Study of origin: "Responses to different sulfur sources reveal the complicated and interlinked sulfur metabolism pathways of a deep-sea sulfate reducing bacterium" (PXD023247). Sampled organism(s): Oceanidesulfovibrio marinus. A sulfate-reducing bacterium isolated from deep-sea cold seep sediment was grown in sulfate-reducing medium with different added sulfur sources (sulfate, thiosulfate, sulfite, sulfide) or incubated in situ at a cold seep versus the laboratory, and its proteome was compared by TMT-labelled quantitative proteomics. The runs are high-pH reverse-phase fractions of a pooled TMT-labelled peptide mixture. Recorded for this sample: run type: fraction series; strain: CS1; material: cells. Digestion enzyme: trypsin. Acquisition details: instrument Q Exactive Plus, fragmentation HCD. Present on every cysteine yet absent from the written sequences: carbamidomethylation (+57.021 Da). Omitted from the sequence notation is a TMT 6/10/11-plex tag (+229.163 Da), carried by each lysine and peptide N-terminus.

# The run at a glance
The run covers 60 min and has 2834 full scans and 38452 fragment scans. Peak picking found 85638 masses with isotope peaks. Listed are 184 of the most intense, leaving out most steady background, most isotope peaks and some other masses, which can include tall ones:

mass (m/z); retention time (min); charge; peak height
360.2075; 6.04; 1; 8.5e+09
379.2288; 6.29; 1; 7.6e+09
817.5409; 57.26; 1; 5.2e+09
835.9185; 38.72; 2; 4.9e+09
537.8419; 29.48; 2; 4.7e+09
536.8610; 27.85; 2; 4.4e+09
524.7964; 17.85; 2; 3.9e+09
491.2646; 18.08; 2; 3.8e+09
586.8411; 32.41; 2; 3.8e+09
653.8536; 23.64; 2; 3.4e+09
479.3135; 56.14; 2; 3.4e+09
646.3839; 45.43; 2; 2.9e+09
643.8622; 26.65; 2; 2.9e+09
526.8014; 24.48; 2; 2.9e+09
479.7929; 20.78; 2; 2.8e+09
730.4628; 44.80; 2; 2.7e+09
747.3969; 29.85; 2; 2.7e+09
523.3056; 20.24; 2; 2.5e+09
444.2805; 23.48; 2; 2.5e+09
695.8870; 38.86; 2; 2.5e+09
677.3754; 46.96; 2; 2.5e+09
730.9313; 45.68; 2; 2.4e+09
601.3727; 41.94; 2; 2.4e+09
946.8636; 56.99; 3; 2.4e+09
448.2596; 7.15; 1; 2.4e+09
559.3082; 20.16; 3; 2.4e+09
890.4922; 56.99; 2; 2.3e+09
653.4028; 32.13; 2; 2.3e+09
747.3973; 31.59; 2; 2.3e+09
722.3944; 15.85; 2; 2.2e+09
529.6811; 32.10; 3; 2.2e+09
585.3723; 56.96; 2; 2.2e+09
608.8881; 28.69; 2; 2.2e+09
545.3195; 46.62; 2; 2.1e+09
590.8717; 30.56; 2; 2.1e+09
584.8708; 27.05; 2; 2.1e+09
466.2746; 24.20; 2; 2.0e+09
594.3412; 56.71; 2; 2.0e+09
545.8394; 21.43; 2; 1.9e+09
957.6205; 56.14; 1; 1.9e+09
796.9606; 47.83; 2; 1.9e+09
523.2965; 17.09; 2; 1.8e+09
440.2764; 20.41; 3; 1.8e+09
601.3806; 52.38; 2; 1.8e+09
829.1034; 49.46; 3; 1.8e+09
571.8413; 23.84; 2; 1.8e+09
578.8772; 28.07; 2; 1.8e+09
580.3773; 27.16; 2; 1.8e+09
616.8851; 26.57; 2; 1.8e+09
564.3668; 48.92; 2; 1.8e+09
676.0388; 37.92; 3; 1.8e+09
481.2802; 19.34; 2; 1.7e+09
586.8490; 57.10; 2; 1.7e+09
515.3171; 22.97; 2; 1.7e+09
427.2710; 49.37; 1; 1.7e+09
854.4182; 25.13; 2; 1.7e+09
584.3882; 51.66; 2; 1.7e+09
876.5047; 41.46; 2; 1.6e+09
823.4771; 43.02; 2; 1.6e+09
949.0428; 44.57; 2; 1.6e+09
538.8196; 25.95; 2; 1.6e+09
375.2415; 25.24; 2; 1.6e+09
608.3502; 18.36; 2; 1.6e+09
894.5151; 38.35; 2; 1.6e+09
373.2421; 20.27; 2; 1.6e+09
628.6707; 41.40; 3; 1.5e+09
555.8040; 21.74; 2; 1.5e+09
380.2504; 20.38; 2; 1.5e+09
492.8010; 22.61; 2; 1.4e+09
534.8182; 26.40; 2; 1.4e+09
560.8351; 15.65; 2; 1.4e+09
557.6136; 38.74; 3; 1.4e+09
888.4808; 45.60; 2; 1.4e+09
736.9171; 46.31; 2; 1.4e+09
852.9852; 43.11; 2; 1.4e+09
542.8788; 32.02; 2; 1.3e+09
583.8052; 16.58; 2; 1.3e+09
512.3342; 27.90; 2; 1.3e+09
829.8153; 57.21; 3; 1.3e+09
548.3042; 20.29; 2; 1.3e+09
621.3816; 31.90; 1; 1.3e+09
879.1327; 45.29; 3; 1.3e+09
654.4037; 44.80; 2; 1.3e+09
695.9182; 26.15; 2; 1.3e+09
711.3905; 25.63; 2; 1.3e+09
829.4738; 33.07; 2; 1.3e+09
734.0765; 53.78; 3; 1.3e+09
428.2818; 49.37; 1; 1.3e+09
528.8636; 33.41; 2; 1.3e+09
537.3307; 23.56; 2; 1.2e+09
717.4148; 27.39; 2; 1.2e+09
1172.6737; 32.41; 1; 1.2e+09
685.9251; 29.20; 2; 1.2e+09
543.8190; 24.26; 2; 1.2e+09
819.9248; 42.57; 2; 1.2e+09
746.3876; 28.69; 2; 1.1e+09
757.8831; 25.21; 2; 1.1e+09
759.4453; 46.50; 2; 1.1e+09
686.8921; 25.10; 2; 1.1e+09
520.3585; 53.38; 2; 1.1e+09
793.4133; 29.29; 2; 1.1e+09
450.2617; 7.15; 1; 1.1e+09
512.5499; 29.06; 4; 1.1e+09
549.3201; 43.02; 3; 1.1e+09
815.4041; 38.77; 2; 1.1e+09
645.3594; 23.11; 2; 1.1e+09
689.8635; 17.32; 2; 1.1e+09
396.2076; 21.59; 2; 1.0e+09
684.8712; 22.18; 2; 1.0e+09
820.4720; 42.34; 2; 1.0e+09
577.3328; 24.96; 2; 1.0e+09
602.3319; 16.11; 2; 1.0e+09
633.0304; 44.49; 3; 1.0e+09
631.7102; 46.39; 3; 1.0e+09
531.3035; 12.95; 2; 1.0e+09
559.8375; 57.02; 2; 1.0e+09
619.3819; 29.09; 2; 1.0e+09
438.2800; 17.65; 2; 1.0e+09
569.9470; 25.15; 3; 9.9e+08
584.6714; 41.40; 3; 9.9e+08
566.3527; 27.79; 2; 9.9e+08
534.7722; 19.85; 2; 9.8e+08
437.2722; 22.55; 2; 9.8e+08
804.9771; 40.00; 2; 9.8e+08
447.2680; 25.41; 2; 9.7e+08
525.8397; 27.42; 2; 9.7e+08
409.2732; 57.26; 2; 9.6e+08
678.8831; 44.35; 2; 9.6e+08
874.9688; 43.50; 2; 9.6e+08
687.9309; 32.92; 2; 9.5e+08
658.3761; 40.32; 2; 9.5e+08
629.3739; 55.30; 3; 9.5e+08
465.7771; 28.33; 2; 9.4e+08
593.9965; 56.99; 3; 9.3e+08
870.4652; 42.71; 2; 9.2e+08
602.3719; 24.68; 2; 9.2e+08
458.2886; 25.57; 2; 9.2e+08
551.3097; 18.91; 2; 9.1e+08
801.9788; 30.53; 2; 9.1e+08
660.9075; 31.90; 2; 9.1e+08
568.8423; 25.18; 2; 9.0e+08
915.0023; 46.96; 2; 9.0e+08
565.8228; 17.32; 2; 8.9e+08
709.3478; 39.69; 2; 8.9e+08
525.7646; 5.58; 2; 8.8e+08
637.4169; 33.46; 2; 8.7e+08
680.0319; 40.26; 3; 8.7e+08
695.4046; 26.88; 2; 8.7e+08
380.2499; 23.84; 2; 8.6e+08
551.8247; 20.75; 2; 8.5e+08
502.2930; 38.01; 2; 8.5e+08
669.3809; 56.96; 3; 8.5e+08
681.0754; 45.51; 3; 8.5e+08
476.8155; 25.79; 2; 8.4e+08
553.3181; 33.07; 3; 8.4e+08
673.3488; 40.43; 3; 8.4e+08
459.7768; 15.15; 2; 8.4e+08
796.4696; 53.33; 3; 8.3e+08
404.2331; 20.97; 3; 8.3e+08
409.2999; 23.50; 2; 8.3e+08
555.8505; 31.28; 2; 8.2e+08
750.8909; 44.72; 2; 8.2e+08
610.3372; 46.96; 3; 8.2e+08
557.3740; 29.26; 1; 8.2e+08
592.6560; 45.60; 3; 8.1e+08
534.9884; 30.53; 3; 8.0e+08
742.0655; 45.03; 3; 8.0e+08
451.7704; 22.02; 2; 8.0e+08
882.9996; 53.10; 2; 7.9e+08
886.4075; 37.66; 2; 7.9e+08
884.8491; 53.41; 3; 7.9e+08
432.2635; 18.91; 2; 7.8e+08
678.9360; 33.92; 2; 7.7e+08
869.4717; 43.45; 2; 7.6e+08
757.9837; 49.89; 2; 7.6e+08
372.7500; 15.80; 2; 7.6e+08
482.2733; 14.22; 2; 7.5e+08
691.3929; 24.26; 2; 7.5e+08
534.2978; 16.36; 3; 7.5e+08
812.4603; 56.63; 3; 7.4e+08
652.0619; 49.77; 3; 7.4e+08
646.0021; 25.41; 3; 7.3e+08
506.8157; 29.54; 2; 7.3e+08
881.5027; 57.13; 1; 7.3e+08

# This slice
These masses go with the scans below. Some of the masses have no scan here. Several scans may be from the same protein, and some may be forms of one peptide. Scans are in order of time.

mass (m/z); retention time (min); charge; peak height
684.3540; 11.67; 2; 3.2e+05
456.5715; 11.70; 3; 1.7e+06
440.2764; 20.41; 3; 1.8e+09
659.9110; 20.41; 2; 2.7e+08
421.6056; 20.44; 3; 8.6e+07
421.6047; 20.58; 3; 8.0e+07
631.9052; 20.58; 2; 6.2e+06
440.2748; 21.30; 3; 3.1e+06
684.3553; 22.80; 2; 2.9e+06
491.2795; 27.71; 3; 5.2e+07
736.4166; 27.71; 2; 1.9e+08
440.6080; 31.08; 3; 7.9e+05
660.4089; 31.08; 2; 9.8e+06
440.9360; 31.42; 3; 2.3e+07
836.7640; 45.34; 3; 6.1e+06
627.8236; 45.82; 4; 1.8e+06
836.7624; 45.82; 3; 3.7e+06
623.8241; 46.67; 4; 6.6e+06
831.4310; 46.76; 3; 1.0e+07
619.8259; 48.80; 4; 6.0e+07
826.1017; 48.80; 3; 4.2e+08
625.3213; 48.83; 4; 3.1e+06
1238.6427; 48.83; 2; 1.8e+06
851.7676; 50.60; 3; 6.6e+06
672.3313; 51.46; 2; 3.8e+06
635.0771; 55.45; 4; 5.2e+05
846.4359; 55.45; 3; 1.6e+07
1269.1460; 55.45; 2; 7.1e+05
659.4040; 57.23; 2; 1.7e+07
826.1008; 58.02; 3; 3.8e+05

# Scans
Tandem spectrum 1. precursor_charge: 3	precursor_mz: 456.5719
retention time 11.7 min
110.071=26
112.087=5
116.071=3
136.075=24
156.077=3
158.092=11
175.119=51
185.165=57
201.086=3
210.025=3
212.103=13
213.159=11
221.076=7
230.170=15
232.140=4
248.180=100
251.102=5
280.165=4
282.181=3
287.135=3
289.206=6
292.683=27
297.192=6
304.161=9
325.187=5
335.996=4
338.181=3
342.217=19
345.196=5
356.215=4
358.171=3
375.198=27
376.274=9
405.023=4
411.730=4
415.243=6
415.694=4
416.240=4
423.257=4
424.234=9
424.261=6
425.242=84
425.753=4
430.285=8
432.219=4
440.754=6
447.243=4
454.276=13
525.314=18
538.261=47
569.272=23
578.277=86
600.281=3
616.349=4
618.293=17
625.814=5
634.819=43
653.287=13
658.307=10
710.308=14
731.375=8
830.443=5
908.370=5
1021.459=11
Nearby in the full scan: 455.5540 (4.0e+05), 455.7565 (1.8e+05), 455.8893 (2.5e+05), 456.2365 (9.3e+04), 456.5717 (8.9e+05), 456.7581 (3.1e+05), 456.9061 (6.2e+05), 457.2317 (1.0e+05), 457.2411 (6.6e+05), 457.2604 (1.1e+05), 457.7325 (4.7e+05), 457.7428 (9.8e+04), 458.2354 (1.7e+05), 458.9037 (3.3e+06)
First choice: VLSEGDYAER, almost certain
Labelled peaks: 112.087 [imm(R-NH3)], 136.075 [imm(Y)], 158.092 [y1-NH3], 175.119 [y1], 230.170 [whole tag], 287.135 [y2-NH3], 304.161 [y2], 358.171 [y3-NH3], 375.198 [y3], 538.261 [y4], 653.287 [y5], 710.308 [y6], 830.443 [b6], 908.370 [y8-H2O], 1021.459 [y9-H2O]

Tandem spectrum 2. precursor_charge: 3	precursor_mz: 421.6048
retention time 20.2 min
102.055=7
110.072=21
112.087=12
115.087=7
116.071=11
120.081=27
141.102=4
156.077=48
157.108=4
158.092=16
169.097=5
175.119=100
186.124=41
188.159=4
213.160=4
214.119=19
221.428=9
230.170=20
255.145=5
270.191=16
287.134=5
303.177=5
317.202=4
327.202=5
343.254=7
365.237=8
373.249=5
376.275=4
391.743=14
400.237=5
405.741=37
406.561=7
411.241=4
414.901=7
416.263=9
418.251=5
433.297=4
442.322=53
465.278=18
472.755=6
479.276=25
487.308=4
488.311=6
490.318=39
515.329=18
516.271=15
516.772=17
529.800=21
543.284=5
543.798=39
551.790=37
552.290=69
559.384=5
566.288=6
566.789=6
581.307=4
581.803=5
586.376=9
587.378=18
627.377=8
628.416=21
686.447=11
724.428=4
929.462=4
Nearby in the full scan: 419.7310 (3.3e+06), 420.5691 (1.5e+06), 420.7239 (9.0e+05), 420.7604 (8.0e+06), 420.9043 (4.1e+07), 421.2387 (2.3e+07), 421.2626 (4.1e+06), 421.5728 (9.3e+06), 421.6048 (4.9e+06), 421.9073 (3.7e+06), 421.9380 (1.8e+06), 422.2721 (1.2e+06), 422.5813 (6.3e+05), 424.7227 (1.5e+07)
First choice: LVPPHGGK, almost certain
Labelled peaks: 110.072 [imm(H)], 230.170 [whole tag], 343.254 [b1], 376.275 [y1], 411.241 [y6++], 433.297 [y2], 442.322 [b2], 490.318 [y3], 627.377 [y4], 724.428 [y5]

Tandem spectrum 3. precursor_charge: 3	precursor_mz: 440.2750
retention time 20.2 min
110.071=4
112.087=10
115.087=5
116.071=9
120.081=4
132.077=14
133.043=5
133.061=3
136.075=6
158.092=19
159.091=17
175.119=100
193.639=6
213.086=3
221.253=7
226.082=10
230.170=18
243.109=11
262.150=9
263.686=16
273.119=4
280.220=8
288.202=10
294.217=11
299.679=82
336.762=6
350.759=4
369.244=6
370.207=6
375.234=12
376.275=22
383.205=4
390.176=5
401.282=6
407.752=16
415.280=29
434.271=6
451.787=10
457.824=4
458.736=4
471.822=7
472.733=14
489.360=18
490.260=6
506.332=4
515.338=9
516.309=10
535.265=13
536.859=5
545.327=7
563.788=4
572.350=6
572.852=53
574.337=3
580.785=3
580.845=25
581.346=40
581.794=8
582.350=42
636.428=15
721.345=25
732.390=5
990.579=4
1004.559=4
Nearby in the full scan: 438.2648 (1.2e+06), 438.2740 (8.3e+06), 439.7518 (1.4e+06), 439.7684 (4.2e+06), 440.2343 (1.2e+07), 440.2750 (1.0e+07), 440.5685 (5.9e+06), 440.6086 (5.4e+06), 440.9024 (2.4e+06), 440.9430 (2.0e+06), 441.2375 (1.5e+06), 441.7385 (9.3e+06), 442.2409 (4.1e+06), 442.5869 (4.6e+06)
First choice: KIEISDR, almost certain
Labelled peaks: 112.087 [imm(R-NH3)], 158.092 [y1-NH3], 175.119 [y1], 230.170 [whole tag], 273.119 [y2-NH3], 294.217 [b1++], 350.759 [b2++], 415.280 [b3++], 434.271 [p-H2O+++], 471.822 [b4++], 490.260 [y4], 506.332 [b5-H2O++], 515.338 [b5++], 572.852 [b6++], 732.390 [y6]

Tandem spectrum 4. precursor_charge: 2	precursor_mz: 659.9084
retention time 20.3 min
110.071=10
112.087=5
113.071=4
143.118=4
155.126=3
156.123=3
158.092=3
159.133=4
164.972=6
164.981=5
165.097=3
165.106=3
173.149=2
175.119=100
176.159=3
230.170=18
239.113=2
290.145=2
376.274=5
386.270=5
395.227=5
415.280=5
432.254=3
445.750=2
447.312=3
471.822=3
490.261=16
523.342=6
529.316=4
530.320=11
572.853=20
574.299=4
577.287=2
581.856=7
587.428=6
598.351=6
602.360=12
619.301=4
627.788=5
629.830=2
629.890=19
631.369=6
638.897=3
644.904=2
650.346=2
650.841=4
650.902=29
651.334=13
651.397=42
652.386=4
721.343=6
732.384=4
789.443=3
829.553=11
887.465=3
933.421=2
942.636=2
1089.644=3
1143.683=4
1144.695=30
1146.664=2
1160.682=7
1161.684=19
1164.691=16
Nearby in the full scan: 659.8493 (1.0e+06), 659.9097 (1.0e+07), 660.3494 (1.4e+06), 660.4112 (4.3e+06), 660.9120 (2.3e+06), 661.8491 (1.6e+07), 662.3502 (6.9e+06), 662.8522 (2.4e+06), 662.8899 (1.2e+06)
The same neutral mass as scan 3, in a different charge state and at about the same time. The peaks in common include that scan's b4++, b6++, y1, y4 and y6.
First choice: KIEISDR, almost certain
Labelled peaks: 112.087 [imm(R-NH3)], 158.092 [y1-NH3], 175.119 [y1], 230.170 [whole tag], 290.145 [y2], 471.822 [b4++], 490.261 [y4], 572.853 [b6++], 587.428 [b1], 619.301 [y5], 650.902 [p-H2O++], 651.397 [p-NH3++], 732.384 [y6], 829.553 [b3], 942.636 [b4], 1144.695 [b6]

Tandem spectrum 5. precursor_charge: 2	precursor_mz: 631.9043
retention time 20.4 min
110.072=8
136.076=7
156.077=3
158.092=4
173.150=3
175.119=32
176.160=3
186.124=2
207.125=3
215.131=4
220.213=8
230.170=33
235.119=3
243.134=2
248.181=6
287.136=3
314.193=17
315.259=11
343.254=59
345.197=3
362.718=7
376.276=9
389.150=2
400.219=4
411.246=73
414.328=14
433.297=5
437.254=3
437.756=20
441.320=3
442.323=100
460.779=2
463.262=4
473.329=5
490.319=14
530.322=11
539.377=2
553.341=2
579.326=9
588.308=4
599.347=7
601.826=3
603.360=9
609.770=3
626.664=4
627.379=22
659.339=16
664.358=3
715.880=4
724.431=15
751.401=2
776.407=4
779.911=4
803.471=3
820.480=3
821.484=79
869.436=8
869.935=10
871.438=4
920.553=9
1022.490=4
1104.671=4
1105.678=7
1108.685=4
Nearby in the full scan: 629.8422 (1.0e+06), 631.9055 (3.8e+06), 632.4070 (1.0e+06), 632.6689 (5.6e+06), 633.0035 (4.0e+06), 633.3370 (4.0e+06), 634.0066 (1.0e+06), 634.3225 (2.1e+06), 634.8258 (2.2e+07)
Same neutral mass as scan 2, in a different charge state and at about the same time. Shared peaks include that scan's b1, b2, y1, y2, y3, y4, y5 and y6++.
First choice: LVPPHGGK, almost certain
Labelled peaks: 110.072 [imm(H)], 207.125 [internal PH-CO], 230.170 [whole tag], 235.119 [internal PH], 314.193 [y4++], 315.259 [a1], 343.254 [b1], 362.718 [y5++], 376.276 [y1], 411.246 [y6++], 414.328 [a2], 433.297 [y2], 442.323 [b2], 460.779 [y7++], 490.319 [y3], 539.377 [b3], 627.379 [y4], 724.431 [y5], 821.484 [y6], 920.553 [y7]

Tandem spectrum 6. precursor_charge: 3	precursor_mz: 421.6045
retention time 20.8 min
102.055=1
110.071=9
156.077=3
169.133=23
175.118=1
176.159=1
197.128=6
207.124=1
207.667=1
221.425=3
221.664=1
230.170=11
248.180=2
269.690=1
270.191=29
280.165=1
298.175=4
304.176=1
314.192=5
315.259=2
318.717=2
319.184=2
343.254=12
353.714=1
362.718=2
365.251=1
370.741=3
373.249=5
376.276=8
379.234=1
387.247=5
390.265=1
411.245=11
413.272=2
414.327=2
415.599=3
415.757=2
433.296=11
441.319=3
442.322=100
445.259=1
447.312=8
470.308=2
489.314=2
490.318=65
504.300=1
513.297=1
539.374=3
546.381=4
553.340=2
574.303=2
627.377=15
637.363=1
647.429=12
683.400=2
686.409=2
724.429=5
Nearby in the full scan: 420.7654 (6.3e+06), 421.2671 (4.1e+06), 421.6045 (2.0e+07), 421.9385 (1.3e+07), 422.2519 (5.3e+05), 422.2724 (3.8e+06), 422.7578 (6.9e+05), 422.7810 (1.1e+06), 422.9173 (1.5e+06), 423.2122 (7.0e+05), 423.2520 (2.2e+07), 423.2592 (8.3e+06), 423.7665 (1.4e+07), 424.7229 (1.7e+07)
The same precursor as scan 2. The peaks in common include scan 2's b1, b2, y1, y2, y3, y4, y5 and y6++.
First choice: LVPPHGGK, almost certain
Labelled peaks: 110.071 [imm(H)], 169.133 [internal VP-CO], 197.128 [internal VP], 230.170 [whole tag], 314.192 [y4++], 315.259 [a1], 343.254 [b1], 362.718 [y5++], 376.276 [y1], 387.247 [b5++], 411.245 [y6++], 414.327 [a2], 415.599 [p-H2O+++], 415.757 [b6++], 433.296 [y2], 442.322 [b2], 490.318 [y3], 539.374 [b3], 627.377 [y4], 724.429 [y5]

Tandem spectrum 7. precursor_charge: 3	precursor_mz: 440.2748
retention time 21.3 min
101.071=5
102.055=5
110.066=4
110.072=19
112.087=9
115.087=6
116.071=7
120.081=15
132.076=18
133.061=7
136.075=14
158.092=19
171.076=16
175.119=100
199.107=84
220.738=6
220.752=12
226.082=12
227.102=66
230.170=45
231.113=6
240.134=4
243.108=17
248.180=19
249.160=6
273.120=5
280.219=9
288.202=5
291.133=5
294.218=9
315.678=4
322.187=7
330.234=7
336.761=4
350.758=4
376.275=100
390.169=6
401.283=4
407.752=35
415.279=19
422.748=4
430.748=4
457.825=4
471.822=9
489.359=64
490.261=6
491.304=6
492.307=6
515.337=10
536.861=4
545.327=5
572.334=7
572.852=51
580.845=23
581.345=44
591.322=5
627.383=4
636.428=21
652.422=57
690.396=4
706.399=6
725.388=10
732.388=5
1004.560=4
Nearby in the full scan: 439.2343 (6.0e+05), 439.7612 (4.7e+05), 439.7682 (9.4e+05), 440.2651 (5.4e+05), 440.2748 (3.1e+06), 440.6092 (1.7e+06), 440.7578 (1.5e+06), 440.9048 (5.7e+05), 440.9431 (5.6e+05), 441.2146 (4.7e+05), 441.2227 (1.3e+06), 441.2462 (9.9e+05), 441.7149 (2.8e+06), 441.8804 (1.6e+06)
The same neutral mass as scan 4, at another charge. The peaks in common include scan 4's b4++, b6++, y1, y4 and y6.
First choice: KIEISDR, almost certain
Labelled peaks: 102.055 [imm(E)], 112.087 [imm(R-NH3)], 158.092 [y1-NH3], 175.119 [y1], 230.170 [whole tag], 273.120 [y2-NH3], 294.218 [b1++], 350.758 [b2++], 415.279 [b3++], 471.822 [b4++], 490.261 [y4], 515.337 [b5++], 572.852 [b6++], 732.388 [y6]

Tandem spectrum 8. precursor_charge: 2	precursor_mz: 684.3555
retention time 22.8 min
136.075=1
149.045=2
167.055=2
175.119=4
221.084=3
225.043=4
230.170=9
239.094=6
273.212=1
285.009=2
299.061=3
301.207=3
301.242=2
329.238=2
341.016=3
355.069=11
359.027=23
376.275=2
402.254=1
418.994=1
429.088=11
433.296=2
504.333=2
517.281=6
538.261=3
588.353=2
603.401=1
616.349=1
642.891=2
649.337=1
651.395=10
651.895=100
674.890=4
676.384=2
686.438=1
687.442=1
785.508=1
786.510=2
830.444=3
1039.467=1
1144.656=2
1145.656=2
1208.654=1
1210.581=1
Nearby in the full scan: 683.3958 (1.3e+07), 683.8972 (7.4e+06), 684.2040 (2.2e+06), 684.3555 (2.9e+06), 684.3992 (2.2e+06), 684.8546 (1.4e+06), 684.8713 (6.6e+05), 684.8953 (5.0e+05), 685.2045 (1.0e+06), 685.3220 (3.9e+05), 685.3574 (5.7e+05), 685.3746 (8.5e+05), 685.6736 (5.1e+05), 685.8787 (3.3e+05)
Same neutral mass as scan 1, in a different charge state, but 11 min later. The peaks in common include that scan's b6, y1 and y4.
First choice: VLSEGDYAER, highly likely
Labelled peaks: 136.075 [imm(Y)], 175.119 [y1], 230.170 [whole tag], 301.242 [a1], 329.238 [b1], 538.261 [y4], 830.444 [b6], 1039.467 [y9]
Probable second peptide in the scan: ATDVM[Oxidation]VAGK [z=2] - 376.275 [y1], 402.254 [b2], 433.296 [y2], 504.333 [y3], 517.281 [b3], 603.401 [y4], 616.349 [b4]

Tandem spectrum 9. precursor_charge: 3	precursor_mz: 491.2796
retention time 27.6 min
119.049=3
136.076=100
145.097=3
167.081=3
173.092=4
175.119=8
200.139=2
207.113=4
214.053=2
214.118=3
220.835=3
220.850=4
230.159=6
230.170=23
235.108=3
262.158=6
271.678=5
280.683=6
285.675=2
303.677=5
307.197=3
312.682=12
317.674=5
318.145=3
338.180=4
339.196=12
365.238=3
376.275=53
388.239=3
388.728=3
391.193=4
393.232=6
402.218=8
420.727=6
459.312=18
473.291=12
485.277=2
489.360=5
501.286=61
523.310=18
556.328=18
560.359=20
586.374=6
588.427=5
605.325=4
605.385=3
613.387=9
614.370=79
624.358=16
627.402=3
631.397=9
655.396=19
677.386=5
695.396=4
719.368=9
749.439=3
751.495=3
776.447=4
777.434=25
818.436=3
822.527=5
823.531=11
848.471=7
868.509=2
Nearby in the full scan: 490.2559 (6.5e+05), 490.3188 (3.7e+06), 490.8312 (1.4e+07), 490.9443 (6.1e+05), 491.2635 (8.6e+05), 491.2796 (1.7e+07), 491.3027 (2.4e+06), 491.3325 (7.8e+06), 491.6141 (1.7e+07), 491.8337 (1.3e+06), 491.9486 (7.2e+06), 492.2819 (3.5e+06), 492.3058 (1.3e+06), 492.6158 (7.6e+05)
First choice: DGVIYATM[Oxidation]K, almost certain
Labelled peaks: 136.076 [imm(Y)], 145.097 [internal AT-CO], 173.092 [internal AT], 207.113 [internal YA-CO], 230.159 [y2-CH4SO++], 230.170 [whole tag], 235.108 [internal YA], 262.158 [y2++], 280.683 [y3-CH4SO++], 303.677 [y3-H2O++], 312.682 [y3++], 339.196 [y4-H2O++], 376.275 [y1], 402.218 [b2], 420.727 [y5-H2O++], 459.312 [y2-CH4SO], 473.291 [a3], 485.277 [p-H2O+++], 501.286 [b3], 523.310 [y2], 560.359 [y3-CH4SO], 586.374 [a4], 614.370 [b4], 624.358 [y3], 631.397 [y4-CH4SO], 677.386 [y4-H2O], 695.396 [y4], 749.439 [a5], 777.434 [b5], 848.471 [b6]

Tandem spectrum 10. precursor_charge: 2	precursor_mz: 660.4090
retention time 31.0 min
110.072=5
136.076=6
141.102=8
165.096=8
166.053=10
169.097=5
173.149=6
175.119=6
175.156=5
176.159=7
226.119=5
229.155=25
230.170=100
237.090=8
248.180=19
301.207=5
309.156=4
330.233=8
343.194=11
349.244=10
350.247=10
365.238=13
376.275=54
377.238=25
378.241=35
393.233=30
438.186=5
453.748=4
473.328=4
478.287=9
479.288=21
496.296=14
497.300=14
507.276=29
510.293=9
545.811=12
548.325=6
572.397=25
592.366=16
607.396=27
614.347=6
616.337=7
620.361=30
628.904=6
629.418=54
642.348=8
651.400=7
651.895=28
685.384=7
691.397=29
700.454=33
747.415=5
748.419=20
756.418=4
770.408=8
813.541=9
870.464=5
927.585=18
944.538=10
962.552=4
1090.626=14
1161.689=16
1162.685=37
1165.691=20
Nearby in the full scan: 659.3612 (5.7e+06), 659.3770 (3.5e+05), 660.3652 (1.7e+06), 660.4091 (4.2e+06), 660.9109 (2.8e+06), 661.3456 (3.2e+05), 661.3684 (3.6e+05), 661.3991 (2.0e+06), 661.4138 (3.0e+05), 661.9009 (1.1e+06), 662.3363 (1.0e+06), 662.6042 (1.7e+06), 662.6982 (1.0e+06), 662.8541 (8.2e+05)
First choice: YNLAGPVK, almost certain
Labelled peaks: 136.076 [imm(Y)], 226.119 [internal AGP], 230.170 [whole tag], 365.238 [a1], 376.275 [y1], 393.233 [b1], 507.276 [b2], 572.397 [y3], 592.366 [a3], 620.361 [b3], 629.418 [y4], 651.400 [p-H2O++], 651.895 [p-NH3++], 691.397 [b4], 700.454 [y5], 748.419 [b5], 813.541 [y6], 927.585 [y7], 944.538 [b7]

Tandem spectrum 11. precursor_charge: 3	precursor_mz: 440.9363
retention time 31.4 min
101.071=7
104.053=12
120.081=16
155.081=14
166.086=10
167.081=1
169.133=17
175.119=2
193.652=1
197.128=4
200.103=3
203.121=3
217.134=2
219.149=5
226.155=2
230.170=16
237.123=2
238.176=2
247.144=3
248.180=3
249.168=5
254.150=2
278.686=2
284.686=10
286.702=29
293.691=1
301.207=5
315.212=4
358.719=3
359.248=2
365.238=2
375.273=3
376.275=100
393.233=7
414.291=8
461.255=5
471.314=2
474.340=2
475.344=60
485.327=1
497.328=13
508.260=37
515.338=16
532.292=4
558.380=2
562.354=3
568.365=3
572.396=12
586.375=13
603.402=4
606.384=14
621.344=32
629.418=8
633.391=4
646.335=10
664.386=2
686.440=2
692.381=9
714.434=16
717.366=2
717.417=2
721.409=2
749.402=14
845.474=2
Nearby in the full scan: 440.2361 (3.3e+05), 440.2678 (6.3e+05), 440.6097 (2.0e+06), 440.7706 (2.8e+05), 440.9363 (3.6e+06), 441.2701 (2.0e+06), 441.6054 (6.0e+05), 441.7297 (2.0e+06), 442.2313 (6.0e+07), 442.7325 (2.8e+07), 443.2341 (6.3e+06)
Against scan 10, this peptide measures about 0.98 Da heavier. The peaks in common include scan 10's b1, y1, y3 and y4. Moved by the same mass: that scan's b2 to 508.260, b3 to 621.344, b4 to 692.381, b5 to 749.402.
First choice: YN[Deamidated]LAGPVK, almost certain
Labelled peaks: 155.081 [internal GP], 169.133 [internal PV-CO], 197.128 [internal PV], 230.170 [whole tag], 238.176 [y2++], 254.150 [internal GPV], 286.702 [y3++], 315.212 [y4++], 359.248 [y1-NH3], 365.238 [a1], 376.275 [y1], 393.233 [b1], 475.344 [y2], 508.260 [b2], 572.396 [y3], 621.344 [b3], 629.418 [y4], 664.386 [a4], 692.381 [b4], 721.409 [a5], 749.402 [b5]

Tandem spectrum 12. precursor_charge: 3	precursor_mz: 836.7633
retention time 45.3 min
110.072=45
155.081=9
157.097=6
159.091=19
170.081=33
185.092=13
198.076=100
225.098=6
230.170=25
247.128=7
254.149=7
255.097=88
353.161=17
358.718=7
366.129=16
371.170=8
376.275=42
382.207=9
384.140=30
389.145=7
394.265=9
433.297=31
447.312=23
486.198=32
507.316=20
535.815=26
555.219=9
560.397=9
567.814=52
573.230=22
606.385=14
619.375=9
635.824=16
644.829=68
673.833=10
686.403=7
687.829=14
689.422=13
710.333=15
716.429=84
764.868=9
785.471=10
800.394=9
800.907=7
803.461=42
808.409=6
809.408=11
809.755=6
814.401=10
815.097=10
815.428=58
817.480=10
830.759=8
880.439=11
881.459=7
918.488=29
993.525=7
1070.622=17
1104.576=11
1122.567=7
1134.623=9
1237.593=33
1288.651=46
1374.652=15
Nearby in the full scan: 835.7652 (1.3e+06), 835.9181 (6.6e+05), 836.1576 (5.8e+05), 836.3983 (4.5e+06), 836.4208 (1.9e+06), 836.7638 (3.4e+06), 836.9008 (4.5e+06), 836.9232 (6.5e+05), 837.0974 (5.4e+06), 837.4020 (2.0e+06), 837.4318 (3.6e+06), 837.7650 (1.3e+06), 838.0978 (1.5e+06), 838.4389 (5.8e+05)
First choice: FW[Dioxidation]DVALEDHPGVQM[Oxidation]VMK, highly likely
Labelled peaks: 110.072 [imm(H)], 159.091 [imm(W)], 230.170 [whole tag], 254.149 [internal PGV], 376.275 [y1], 382.207 [internal PGVQ], 507.316 [y2], 535.815 [y8-CH4SO++], 567.814 [y8++], 606.385 [y3], 687.829 [b9++], 689.422 [y4-CH4SO], 710.333 [b3], 764.868 [b11++], 809.408 [b4], 814.401 [b12++], 815.428 [p-CH4SO+++], 817.480 [y5-CH4SO], 830.759 [p-H2O+++], 880.439 [b5], 993.525 [b6], 1070.622 [y8-CH4SO], 1122.567 [b7], 1134.623 [y8], 1237.593 [b8], 1374.652 [b9]

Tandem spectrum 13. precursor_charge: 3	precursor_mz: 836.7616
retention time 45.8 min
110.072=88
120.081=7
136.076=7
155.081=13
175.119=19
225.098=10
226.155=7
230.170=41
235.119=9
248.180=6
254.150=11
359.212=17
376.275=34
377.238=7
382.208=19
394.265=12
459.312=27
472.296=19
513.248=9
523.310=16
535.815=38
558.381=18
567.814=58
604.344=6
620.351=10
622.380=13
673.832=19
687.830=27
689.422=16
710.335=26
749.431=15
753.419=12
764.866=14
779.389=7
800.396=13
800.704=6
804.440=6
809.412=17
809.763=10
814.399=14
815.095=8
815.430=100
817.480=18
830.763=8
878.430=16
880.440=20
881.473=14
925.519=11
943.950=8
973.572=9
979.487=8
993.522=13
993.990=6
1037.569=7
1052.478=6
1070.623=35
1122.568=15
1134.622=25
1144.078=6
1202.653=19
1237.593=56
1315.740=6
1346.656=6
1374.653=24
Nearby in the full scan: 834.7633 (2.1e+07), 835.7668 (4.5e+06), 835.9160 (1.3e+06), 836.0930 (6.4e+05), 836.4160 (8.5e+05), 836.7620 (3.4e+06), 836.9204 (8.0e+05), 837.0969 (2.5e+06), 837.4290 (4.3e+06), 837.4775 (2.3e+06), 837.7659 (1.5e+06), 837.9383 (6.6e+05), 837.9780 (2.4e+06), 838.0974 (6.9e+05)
Same precursor as scan 12. A modification may sit on another residue here, which would move the fragments between the two sites. Recurring here: that scan's b8, b9, b9++, b11++, b12++, y1, y8 and y8++.
First choice: FW[Dioxidation]DVALEDHPGVQMVM[Oxidation]K, highly likely
Labelled peaks: 110.072 [imm(H)], 120.081 [imm(F)], 155.081 [internal PG], 230.170 [whole tag], 235.119 [internal HP], 254.150 [internal PGV], 376.275 [y1], 377.238 [b1], 382.208 [internal PGVQ], 459.312 [y2-CH4SO], 513.248 [internal PGVQM], 523.310 [y2], 535.815 [y8-CH4SO++], 558.381 [y3-CH4SO], 567.814 [y8++], 622.380 [y3], 687.830 [b9++], 689.422 [y4-CH4SO], 710.335 [b3], 753.419 [y4], 764.866 [b11++], 814.399 [b12++], 815.430 [p-CH4SO+++], 817.480 [y5-CH4SO], 830.763 [p-H2O+++], 878.430 [b13++], 880.440 [b5], 881.473 [y5], 943.950 [b14++], 973.572 [y7-CH4SO], 993.522 [b6], 1037.569 [y7], 1070.623 [y8-CH4SO], 1122.568 [b7], 1134.622 [y8], 1237.593 [b8], 1346.656 [a9], 1374.653 [b9]

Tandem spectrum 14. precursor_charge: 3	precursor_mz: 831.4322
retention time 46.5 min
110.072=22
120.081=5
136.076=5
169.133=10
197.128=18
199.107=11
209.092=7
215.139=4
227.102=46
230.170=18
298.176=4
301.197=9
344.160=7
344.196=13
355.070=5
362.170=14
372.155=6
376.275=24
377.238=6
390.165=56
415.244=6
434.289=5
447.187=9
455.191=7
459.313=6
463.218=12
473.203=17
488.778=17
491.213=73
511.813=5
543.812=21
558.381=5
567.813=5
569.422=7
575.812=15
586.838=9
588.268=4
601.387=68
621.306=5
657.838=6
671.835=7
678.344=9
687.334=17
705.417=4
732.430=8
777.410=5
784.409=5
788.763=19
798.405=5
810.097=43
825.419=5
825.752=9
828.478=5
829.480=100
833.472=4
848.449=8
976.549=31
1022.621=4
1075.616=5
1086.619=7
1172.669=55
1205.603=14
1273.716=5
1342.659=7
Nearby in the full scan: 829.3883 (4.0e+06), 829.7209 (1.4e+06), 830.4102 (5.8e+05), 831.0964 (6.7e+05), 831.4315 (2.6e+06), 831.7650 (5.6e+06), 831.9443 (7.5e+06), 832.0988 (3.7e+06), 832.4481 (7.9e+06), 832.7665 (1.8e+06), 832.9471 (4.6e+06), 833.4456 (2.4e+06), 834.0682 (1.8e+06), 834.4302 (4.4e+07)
First choice: FWDVALEDHPGVQM[Oxidation]VM[Oxidation]K, highly likely
Labelled peaks: 110.072 [imm(H)], 120.081 [imm(F)], 230.170 [whole tag], 376.275 [y1], 377.238 [b1], 459.313 [y2-CH4SO], 543.812 [y8-CH4SO++], 558.381 [y3-CH4SO], 575.812 [y8++], 671.835 [b9++], 678.344 [b3], 705.417 [y4-CH4SO], 777.410 [b4], 798.405 [b12++], 810.097 [p-CH4SO+++], 825.419 [p-H2O+++], 825.752 [p-NH3+++], 833.472 [y5-CH4SO], 848.449 [b5], 1086.619 [y8-CH4SO], 1205.603 [b8], 1342.659 [b9]

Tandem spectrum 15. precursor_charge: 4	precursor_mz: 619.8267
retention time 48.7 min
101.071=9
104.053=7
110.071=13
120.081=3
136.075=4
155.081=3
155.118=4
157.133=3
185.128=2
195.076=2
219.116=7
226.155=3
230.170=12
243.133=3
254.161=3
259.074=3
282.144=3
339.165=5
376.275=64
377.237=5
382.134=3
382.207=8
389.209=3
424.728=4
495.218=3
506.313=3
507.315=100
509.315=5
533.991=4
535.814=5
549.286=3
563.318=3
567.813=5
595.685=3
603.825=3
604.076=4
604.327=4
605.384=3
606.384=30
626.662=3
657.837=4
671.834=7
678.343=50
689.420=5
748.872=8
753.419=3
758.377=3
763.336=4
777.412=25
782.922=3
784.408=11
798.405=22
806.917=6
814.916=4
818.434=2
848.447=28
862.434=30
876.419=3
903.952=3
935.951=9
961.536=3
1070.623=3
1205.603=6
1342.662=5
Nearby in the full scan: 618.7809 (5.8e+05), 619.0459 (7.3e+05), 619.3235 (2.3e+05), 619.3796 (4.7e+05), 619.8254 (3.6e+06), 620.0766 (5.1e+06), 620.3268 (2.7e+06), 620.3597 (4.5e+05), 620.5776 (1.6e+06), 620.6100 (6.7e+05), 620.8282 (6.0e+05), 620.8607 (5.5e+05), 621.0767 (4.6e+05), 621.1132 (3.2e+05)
Against scan 14, the neutral mass is about 16.00 Da lighter. The peaks in common include that scan's b3, b4, b5, b8, b9, b9++, b12++ and y1. Moved by the same mass, divided by the ion's charge: that scan's y8++ to 567.813.
First choice: FWDVALEDHPGVQM[Oxidation]VMK, almost certain
Labelled peaks: 101.071 [imm(Q)], 104.053 [imm(M)], 110.071 [imm(H)], 120.081 [imm(F)], 155.081 [internal PG], 157.133 [internal AL-CO], 185.128 [internal AL], 230.170 [whole tag], 243.133 [internal LE], 254.161 [y2++], 376.275 [y1], 377.237 [b1], 382.134 [internal EDH], 382.207 [internal PGVQ], 495.218 [internal LEDH], 507.315 [y2], 535.814 [y8-CH4SO++], 563.318 [b2], 567.813 [y8++], 603.825 [p-CH4SO++++], 604.076 [p-CH4SO++++ isotope], 604.327 [p-CH4SO++++ 2nd isotope], 606.384 [y3], 671.834 [b9++], 678.343 [b3], 689.420 [y4-CH4SO], 748.872 [b11++], 753.419 [y4], 758.377 [y11++], 777.412 [b4], 782.922 [y12-CH4SO++], 798.405 [b12++], 814.916 [y12++], 848.447 [b5], 862.434 [b13++], 935.951 [b14++], 961.536 [b6], 1070.623 [y8-CH4SO], 1205.603 [b8], 1342.662 [b9]

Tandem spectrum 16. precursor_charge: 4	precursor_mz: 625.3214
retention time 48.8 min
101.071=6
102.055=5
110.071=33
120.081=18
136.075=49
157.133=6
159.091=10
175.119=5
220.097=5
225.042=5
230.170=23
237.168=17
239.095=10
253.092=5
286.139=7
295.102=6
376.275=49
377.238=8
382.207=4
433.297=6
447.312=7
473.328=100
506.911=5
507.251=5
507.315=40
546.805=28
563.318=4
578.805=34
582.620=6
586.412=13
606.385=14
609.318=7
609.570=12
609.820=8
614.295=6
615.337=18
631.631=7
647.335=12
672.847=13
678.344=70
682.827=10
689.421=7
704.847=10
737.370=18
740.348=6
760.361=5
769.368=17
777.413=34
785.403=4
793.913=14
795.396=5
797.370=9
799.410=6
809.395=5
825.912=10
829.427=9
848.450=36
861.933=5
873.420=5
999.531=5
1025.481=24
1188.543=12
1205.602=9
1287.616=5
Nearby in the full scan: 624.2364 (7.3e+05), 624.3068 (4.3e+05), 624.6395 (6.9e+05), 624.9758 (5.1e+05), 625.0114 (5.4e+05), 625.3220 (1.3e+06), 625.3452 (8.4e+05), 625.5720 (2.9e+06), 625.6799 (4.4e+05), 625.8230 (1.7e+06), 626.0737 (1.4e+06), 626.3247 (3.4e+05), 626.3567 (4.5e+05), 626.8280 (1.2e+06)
First choice: no confident match

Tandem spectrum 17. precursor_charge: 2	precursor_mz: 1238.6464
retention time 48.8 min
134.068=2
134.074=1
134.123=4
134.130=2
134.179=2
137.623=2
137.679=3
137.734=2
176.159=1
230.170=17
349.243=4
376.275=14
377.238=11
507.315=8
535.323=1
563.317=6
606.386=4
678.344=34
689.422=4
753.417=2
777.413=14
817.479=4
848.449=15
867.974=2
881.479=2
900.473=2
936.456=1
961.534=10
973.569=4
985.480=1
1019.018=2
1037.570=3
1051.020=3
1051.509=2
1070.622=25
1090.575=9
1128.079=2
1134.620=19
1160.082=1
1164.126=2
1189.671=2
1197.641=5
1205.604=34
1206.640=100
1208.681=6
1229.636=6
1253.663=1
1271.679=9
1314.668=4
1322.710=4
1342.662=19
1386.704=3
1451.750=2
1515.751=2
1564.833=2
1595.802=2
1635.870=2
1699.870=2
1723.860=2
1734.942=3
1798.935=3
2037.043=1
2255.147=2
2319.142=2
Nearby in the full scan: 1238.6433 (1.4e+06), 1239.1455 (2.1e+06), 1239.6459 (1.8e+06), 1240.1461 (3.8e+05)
Same neutral mass as scan 15, in a different charge state and at about the same time. Shared peaks include that scan's b5, b6, b8, b9, y1, y2, y3 and y4.
First choice: FWDVALEDHPGVQM[Oxidation]VMK, almost certain
Labelled peaks: 230.170 [whole tag], 349.243 [a1], 376.275 [y1], 377.238 [b1], 507.315 [y2], 535.323 [a2], 563.317 [b2], 606.386 [y3], 678.344 [b3], 689.422 [y4-CH4SO], 753.417 [y4], 777.413 [b4], 817.479 [y5-CH4SO], 848.449 [b5], 881.479 [y5], 961.534 [b6], 973.569 [y7-CH4SO], 985.480 [b15++], 1037.570 [y7], 1070.622 [y8-CH4SO], 1090.575 [b7], 1134.620 [y8], 1205.604 [b8], 1206.640 [p-CH4SO++], 1229.636 [p-H2O++], 1271.679 [y9], 1314.668 [a9], 1322.710 [y10-CH4SO], 1342.662 [b9], 1386.704 [y10], 1451.750 [y11-CH4SO], 1515.751 [y11], 1564.833 [y12-CH4SO], 1595.802 [b12], 1635.870 [y13-CH4SO], 1699.870 [y13], 1723.860 [b13], 1734.942 [y14-CH4SO], 1798.935 [y14]

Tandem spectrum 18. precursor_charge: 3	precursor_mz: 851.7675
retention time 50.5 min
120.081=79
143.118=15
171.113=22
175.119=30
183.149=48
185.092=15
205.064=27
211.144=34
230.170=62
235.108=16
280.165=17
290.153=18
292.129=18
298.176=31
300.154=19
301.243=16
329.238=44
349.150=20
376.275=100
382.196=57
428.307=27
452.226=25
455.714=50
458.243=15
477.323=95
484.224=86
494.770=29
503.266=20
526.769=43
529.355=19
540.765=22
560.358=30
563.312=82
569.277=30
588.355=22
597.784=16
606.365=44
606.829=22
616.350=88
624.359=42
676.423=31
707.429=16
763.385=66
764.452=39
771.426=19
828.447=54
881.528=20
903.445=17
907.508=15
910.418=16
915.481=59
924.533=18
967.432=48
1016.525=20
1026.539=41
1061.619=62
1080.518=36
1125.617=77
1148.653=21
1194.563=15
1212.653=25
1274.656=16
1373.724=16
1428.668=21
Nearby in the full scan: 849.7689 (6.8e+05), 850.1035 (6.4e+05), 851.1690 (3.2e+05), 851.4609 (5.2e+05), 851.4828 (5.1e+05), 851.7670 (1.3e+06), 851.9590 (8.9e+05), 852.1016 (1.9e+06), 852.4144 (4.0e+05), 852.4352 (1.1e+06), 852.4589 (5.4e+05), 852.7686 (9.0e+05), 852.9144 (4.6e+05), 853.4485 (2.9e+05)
First choice: GDTIM[Dioxidation]MGIGGFSPLSGFM[Oxidation]TK, about even; or GDTIMM[Dioxidation]GIGGFSPLSGFM[Oxidation]TK, about even
Labelled peaks for the leading candidate: 120.081 [imm(F)], 143.118 [internal GI-CO], 171.113 [internal GI], 183.149 [internal PL-CO], 185.092 [internal SP], 211.144 [internal PL], 230.170 [whole tag], 235.108 [internal FS], 280.165 [internal SPL-H2O], 292.129 [internal GFS], 298.176 [internal SPL], 349.150 [internal GGFS], 376.275 [y1], 458.243 [y6++], 477.323 [y2], 503.266 [b3], 560.358 [y3-CH4SO], 563.312 [y8++], 588.355 [a4], 606.829 [y9++], 616.350 [b4], 624.359 [y3], 707.429 [y4-CH4SO], 764.452 [y5-CH4SO], 771.426 [y4], 828.447 [y5], 910.418 [b6], 915.481 [y6], 1061.619 [y8-CH4SO], 1080.518 [b8], 1125.617 [y8], 1148.653 [y9-CH4SO], 1194.563 [b10], 1212.653 [y9], 1428.668 [b12]

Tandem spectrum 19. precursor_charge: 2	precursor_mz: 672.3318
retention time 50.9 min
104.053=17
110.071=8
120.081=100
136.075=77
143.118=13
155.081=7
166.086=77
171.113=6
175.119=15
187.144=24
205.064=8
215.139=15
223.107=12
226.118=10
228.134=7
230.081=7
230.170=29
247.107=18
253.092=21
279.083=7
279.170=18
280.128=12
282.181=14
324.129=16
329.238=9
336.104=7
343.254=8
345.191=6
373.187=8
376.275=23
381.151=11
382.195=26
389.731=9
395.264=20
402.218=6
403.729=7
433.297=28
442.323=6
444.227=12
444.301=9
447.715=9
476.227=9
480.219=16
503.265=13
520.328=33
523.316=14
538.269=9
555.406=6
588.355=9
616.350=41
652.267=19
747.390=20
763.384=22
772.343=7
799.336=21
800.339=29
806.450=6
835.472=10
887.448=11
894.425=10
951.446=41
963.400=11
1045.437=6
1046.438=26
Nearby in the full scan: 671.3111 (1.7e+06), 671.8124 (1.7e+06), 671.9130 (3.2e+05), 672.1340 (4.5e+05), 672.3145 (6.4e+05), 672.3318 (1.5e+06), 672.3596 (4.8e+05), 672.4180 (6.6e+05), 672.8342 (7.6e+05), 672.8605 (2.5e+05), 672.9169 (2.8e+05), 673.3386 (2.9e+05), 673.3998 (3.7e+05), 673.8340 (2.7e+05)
First choice: GDTIM[Oxidation]MGIGGF, highly likely; or GDTIMM[Oxidation]GIGGF, less likely
Labelled peaks for the leading candidate: 104.053 [imm(M)], 120.081 [imm(F)], 166.086 [y1], 223.107 [y2], 228.134 [internal GIG], 230.170 [whole tag], 280.128 [y3], 336.104 [internal M[Oxidation]MG], 402.218 [b2], 503.265 [b3], 588.355 [a4], 616.350 [b4], 763.384 [b5], 887.448 [b7-CH4SO], 894.425 [b6], 951.446 [b7]

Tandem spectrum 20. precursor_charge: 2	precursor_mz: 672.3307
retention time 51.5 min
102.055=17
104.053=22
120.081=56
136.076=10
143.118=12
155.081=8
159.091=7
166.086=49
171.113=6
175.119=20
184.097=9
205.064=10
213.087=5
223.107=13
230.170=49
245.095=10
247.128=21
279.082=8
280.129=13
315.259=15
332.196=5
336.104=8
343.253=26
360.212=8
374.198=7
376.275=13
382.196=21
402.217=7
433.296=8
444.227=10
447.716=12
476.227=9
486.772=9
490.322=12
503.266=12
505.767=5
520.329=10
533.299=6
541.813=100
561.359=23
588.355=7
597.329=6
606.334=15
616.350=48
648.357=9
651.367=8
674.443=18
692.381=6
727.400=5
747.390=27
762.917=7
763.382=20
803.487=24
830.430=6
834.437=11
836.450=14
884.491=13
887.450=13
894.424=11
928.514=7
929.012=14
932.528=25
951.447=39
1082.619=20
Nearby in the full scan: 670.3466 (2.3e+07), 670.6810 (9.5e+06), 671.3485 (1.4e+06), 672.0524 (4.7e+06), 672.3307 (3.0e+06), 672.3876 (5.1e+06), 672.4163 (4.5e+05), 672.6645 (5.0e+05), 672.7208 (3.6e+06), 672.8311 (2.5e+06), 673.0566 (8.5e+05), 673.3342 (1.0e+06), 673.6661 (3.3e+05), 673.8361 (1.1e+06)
Same precursor as scan 19. Shared peaks include that scan's b3, b4, b5, b6, b7, y1, y2 and y3.
First choice: GDTIM[Oxidation]MGIGGF, about even; or GDTIMM[Oxidation]GIGGF, less likely
Labelled peaks for the leading candidate: 104.053 [imm(M)], 120.081 [imm(F)], 166.086 [y1], 223.107 [y2], 230.170 [whole tag], 280.129 [y3], 336.104 [internal M[Oxidation]MG], 402.217 [b2], 503.266 [b3], 588.355 [a4], 616.350 [b4], 763.382 [b5], 830.430 [b6-CH4SO], 887.450 [b7-CH4SO], 894.424 [b6], 951.447 [b7]

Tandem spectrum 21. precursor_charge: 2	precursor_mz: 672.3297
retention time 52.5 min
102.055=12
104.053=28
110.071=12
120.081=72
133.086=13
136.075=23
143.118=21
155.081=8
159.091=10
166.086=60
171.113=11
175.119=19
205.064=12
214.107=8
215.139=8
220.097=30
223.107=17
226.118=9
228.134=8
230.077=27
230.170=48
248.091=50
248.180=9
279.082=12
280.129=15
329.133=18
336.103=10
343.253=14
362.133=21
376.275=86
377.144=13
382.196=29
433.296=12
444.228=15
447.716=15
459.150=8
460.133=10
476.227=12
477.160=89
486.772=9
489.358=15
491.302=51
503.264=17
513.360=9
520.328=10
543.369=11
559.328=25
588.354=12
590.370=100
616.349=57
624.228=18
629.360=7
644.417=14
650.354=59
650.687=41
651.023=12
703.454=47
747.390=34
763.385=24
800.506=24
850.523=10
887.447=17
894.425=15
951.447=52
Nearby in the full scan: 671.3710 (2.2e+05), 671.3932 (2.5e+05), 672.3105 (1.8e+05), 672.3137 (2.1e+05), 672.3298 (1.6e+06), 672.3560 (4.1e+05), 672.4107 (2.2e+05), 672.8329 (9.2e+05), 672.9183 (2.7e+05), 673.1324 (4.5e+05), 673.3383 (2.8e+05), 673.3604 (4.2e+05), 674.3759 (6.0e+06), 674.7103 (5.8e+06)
The same precursor as scan 19, but 2 min later. Recurring here: that scan's b3, b4, b5, b6, b7, y1, y2 and y3.
First choice: GDTIM[Oxidation]MGIGGF, highly likely; or GDTIMM[Oxidation]GIGGF, less likely
Labelled peaks for the leading candidate: 104.053 [imm(M)], 120.081 [imm(F)], 166.086 [y1], 223.107 [y2], 228.134 [internal GIG], 230.170 [whole tag], 280.129 [y3], 336.103 [internal M[Oxidation]MG], 503.264 [b3], 588.354 [a4], 616.349 [b4], 763.385 [b5], 887.447 [b7-CH4SO], 894.425 [b6], 951.447 [b7]

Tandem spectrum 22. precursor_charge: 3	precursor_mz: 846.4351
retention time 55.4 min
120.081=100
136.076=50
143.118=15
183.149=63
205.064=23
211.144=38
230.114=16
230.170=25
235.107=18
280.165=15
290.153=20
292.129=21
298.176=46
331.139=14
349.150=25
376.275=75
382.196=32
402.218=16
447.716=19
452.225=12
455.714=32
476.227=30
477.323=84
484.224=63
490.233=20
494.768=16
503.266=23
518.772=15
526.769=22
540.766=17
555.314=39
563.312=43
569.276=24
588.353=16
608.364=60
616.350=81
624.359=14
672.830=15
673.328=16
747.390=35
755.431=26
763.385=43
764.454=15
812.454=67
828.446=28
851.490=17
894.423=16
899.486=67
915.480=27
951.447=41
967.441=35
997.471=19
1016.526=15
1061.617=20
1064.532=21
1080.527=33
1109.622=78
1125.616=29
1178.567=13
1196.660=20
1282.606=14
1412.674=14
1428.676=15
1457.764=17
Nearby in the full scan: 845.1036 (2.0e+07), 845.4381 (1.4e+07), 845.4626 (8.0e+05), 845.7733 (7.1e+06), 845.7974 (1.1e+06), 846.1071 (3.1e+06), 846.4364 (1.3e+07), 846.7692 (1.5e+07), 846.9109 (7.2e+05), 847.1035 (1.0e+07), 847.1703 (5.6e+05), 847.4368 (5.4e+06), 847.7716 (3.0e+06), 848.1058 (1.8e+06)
Compared with scan 19, this peptide measures about 1193.63 Da heavier. The peaks in common include that scan's b2, b3, b4 and b5.
First choice: GDTIM[Oxidation]M[Oxidation]GIGGFSPLSGFMTK, almost certain
Labelled peaks: 120.081 [imm(F)], 183.149 [internal PL-CO], 205.064 [internal M[Oxidation]G], 211.144 [internal PL], 230.170 [whole tag], 235.107 [internal FS], 280.165 [internal SPL-H2O], 292.129 [internal GFS], 298.176 [internal SPL], 349.150 [internal GGFS], 376.275 [y1], 402.218 [b2], 477.323 [y2], 503.266 [b3], 555.314 [y8++], 588.353 [a4], 608.364 [y3], 616.350 [b4], 755.431 [y4], 763.385 [b5], 812.454 [y5], 899.486 [y6], 967.441 [b7], 1016.526 [b8-CH4SO], 1080.527 [b8], 1109.622 [y8], 1196.660 [y9], 1428.676 [b12], 1457.764 [y12]

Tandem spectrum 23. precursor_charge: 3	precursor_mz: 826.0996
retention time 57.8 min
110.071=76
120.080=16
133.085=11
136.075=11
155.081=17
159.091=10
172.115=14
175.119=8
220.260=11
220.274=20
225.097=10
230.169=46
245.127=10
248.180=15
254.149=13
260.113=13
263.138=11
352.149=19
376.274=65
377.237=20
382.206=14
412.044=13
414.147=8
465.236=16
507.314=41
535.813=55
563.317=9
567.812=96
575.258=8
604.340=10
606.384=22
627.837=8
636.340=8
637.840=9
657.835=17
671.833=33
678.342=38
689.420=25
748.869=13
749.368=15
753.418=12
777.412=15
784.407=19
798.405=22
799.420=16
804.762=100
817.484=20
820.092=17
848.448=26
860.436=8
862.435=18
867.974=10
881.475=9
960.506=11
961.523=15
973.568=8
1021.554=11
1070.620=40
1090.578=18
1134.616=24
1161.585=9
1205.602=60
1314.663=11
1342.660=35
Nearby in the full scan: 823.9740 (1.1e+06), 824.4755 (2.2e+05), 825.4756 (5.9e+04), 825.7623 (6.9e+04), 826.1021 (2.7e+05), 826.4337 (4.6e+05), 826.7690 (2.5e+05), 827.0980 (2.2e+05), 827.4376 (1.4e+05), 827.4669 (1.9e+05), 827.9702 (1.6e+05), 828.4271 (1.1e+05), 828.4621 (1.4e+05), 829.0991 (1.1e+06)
The same neutral mass as scan 15, in a different charge state, but 9 min later. Shared peaks include scan 15's b11++, b12++, b13++, y1, y2, y3, y4 and y8++.
First choice: FWDVALEDHPGVQM[Oxidation]VMK, almost certain
Labelled peaks: 110.071 [imm(H)], 120.080 [imm(F)], 155.081 [internal PG], 159.091 [imm(W)], 230.169 [whole tag], 254.149 [internal PGV], 376.274 [y1], 377.237 [b1], 382.206 [internal PGVQ], 507.314 [y2], 535.813 [y8-CH4SO++], 563.317 [b2], 567.812 [y8++], 604.340 [y9-CH4SO++], 606.384 [y3], 636.340 [y9++], 671.833 [b9++], 678.342 [b3], 689.420 [y4-CH4SO], 748.869 [b11++], 749.368 [y11-H2O++], 753.418 [y4], 777.412 [b4], 798.405 [b12++], 804.762 [p-CH4SO+++], 820.092 [p-H2O+++], 848.448 [b5], 862.435 [b13++], 881.475 [y5], 961.523 [b6], 973.568 [y7-CH4SO], 1070.620 [y8-CH4SO], 1090.578 [b7], 1134.616 [y8], 1205.602 [b8], 1314.663 [a9], 1342.660 [b9]

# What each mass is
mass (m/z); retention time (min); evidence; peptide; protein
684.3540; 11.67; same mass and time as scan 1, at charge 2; VLSEGDYAER; sat
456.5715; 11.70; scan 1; VLSEGDYAER; sat
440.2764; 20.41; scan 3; KIEISDR; sat
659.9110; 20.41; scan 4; KIEISDR; sat
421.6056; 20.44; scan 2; LVPPHGGK; sat
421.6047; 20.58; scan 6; LVPPHGGK; sat
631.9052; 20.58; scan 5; LVPPHGGK; sat
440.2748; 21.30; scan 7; KIEISDR; sat
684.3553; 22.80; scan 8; VLSEGDYAER; sat
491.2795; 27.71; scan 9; DGVIYATM[Oxidation]K; sat
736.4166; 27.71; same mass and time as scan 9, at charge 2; DGVIYATM[Oxidation]K; sat
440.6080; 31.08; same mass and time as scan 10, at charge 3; YNLAGPVK; sat
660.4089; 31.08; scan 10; YNLAGPVK; sat
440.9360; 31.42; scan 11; YN[Deamidated]LAGPVK; sat
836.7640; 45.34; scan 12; FW[Dioxidation]DVALEDHPGVQM[Oxidation]VMK; sat
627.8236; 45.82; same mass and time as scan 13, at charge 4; FW[Dioxidation]DVALEDHPGVQMVM[Oxidation]K; sat
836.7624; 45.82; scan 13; FW[Dioxidation]DVALEDHPGVQMVM[Oxidation]K; sat
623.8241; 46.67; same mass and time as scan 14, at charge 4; FWDVALEDHPGVQM[Oxidation]VM[Oxidation]K; sat
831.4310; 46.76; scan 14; FWDVALEDHPGVQM[Oxidation]VM[Oxidation]K; sat
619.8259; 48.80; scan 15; FWDVALEDHPGVQM[Oxidation]VMK; sat
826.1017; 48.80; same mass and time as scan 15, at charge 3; FWDVALEDHPGVQM[Oxidation]VMK; sat
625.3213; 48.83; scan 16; unknown; -
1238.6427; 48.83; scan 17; FWDVALEDHPGVQM[Oxidation]VMK; sat
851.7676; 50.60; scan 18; GDTIM[Dioxidation]MGIGGFSPLSGFM[Oxidation]TK (site uncertain); sat
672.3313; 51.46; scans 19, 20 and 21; GDTIM[Oxidation]MGIGGF (site uncertain); sat
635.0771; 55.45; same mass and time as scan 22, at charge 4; GDTIM[Oxidation]M[Oxidation]GIGGFSPLSGFMTK; sat
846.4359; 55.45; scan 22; GDTIM[Oxidation]M[Oxidation]GIGGFSPLSGFMTK; sat
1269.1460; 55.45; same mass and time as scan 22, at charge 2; GDTIM[Oxidation]M[Oxidation]GIGGFSPLSGFMTK; sat
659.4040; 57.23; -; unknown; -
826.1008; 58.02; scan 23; FWDVALEDHPGVQM[Oxidation]VMK; sat

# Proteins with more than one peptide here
- Scans 1, 2, 3, 4, 5, 6, 7, 8, 9, 10, 11, 12, 13, 14, 15, 17, 18, 19, 20, 21, 22 and 23: 8 peptides of sulfate adenylyltransferase (sat, A0A6P1ZKR7). These scans cover residues 4-11, 35-41, 44-63, 106-114, 144-160 and 164-181 of its 428 residues.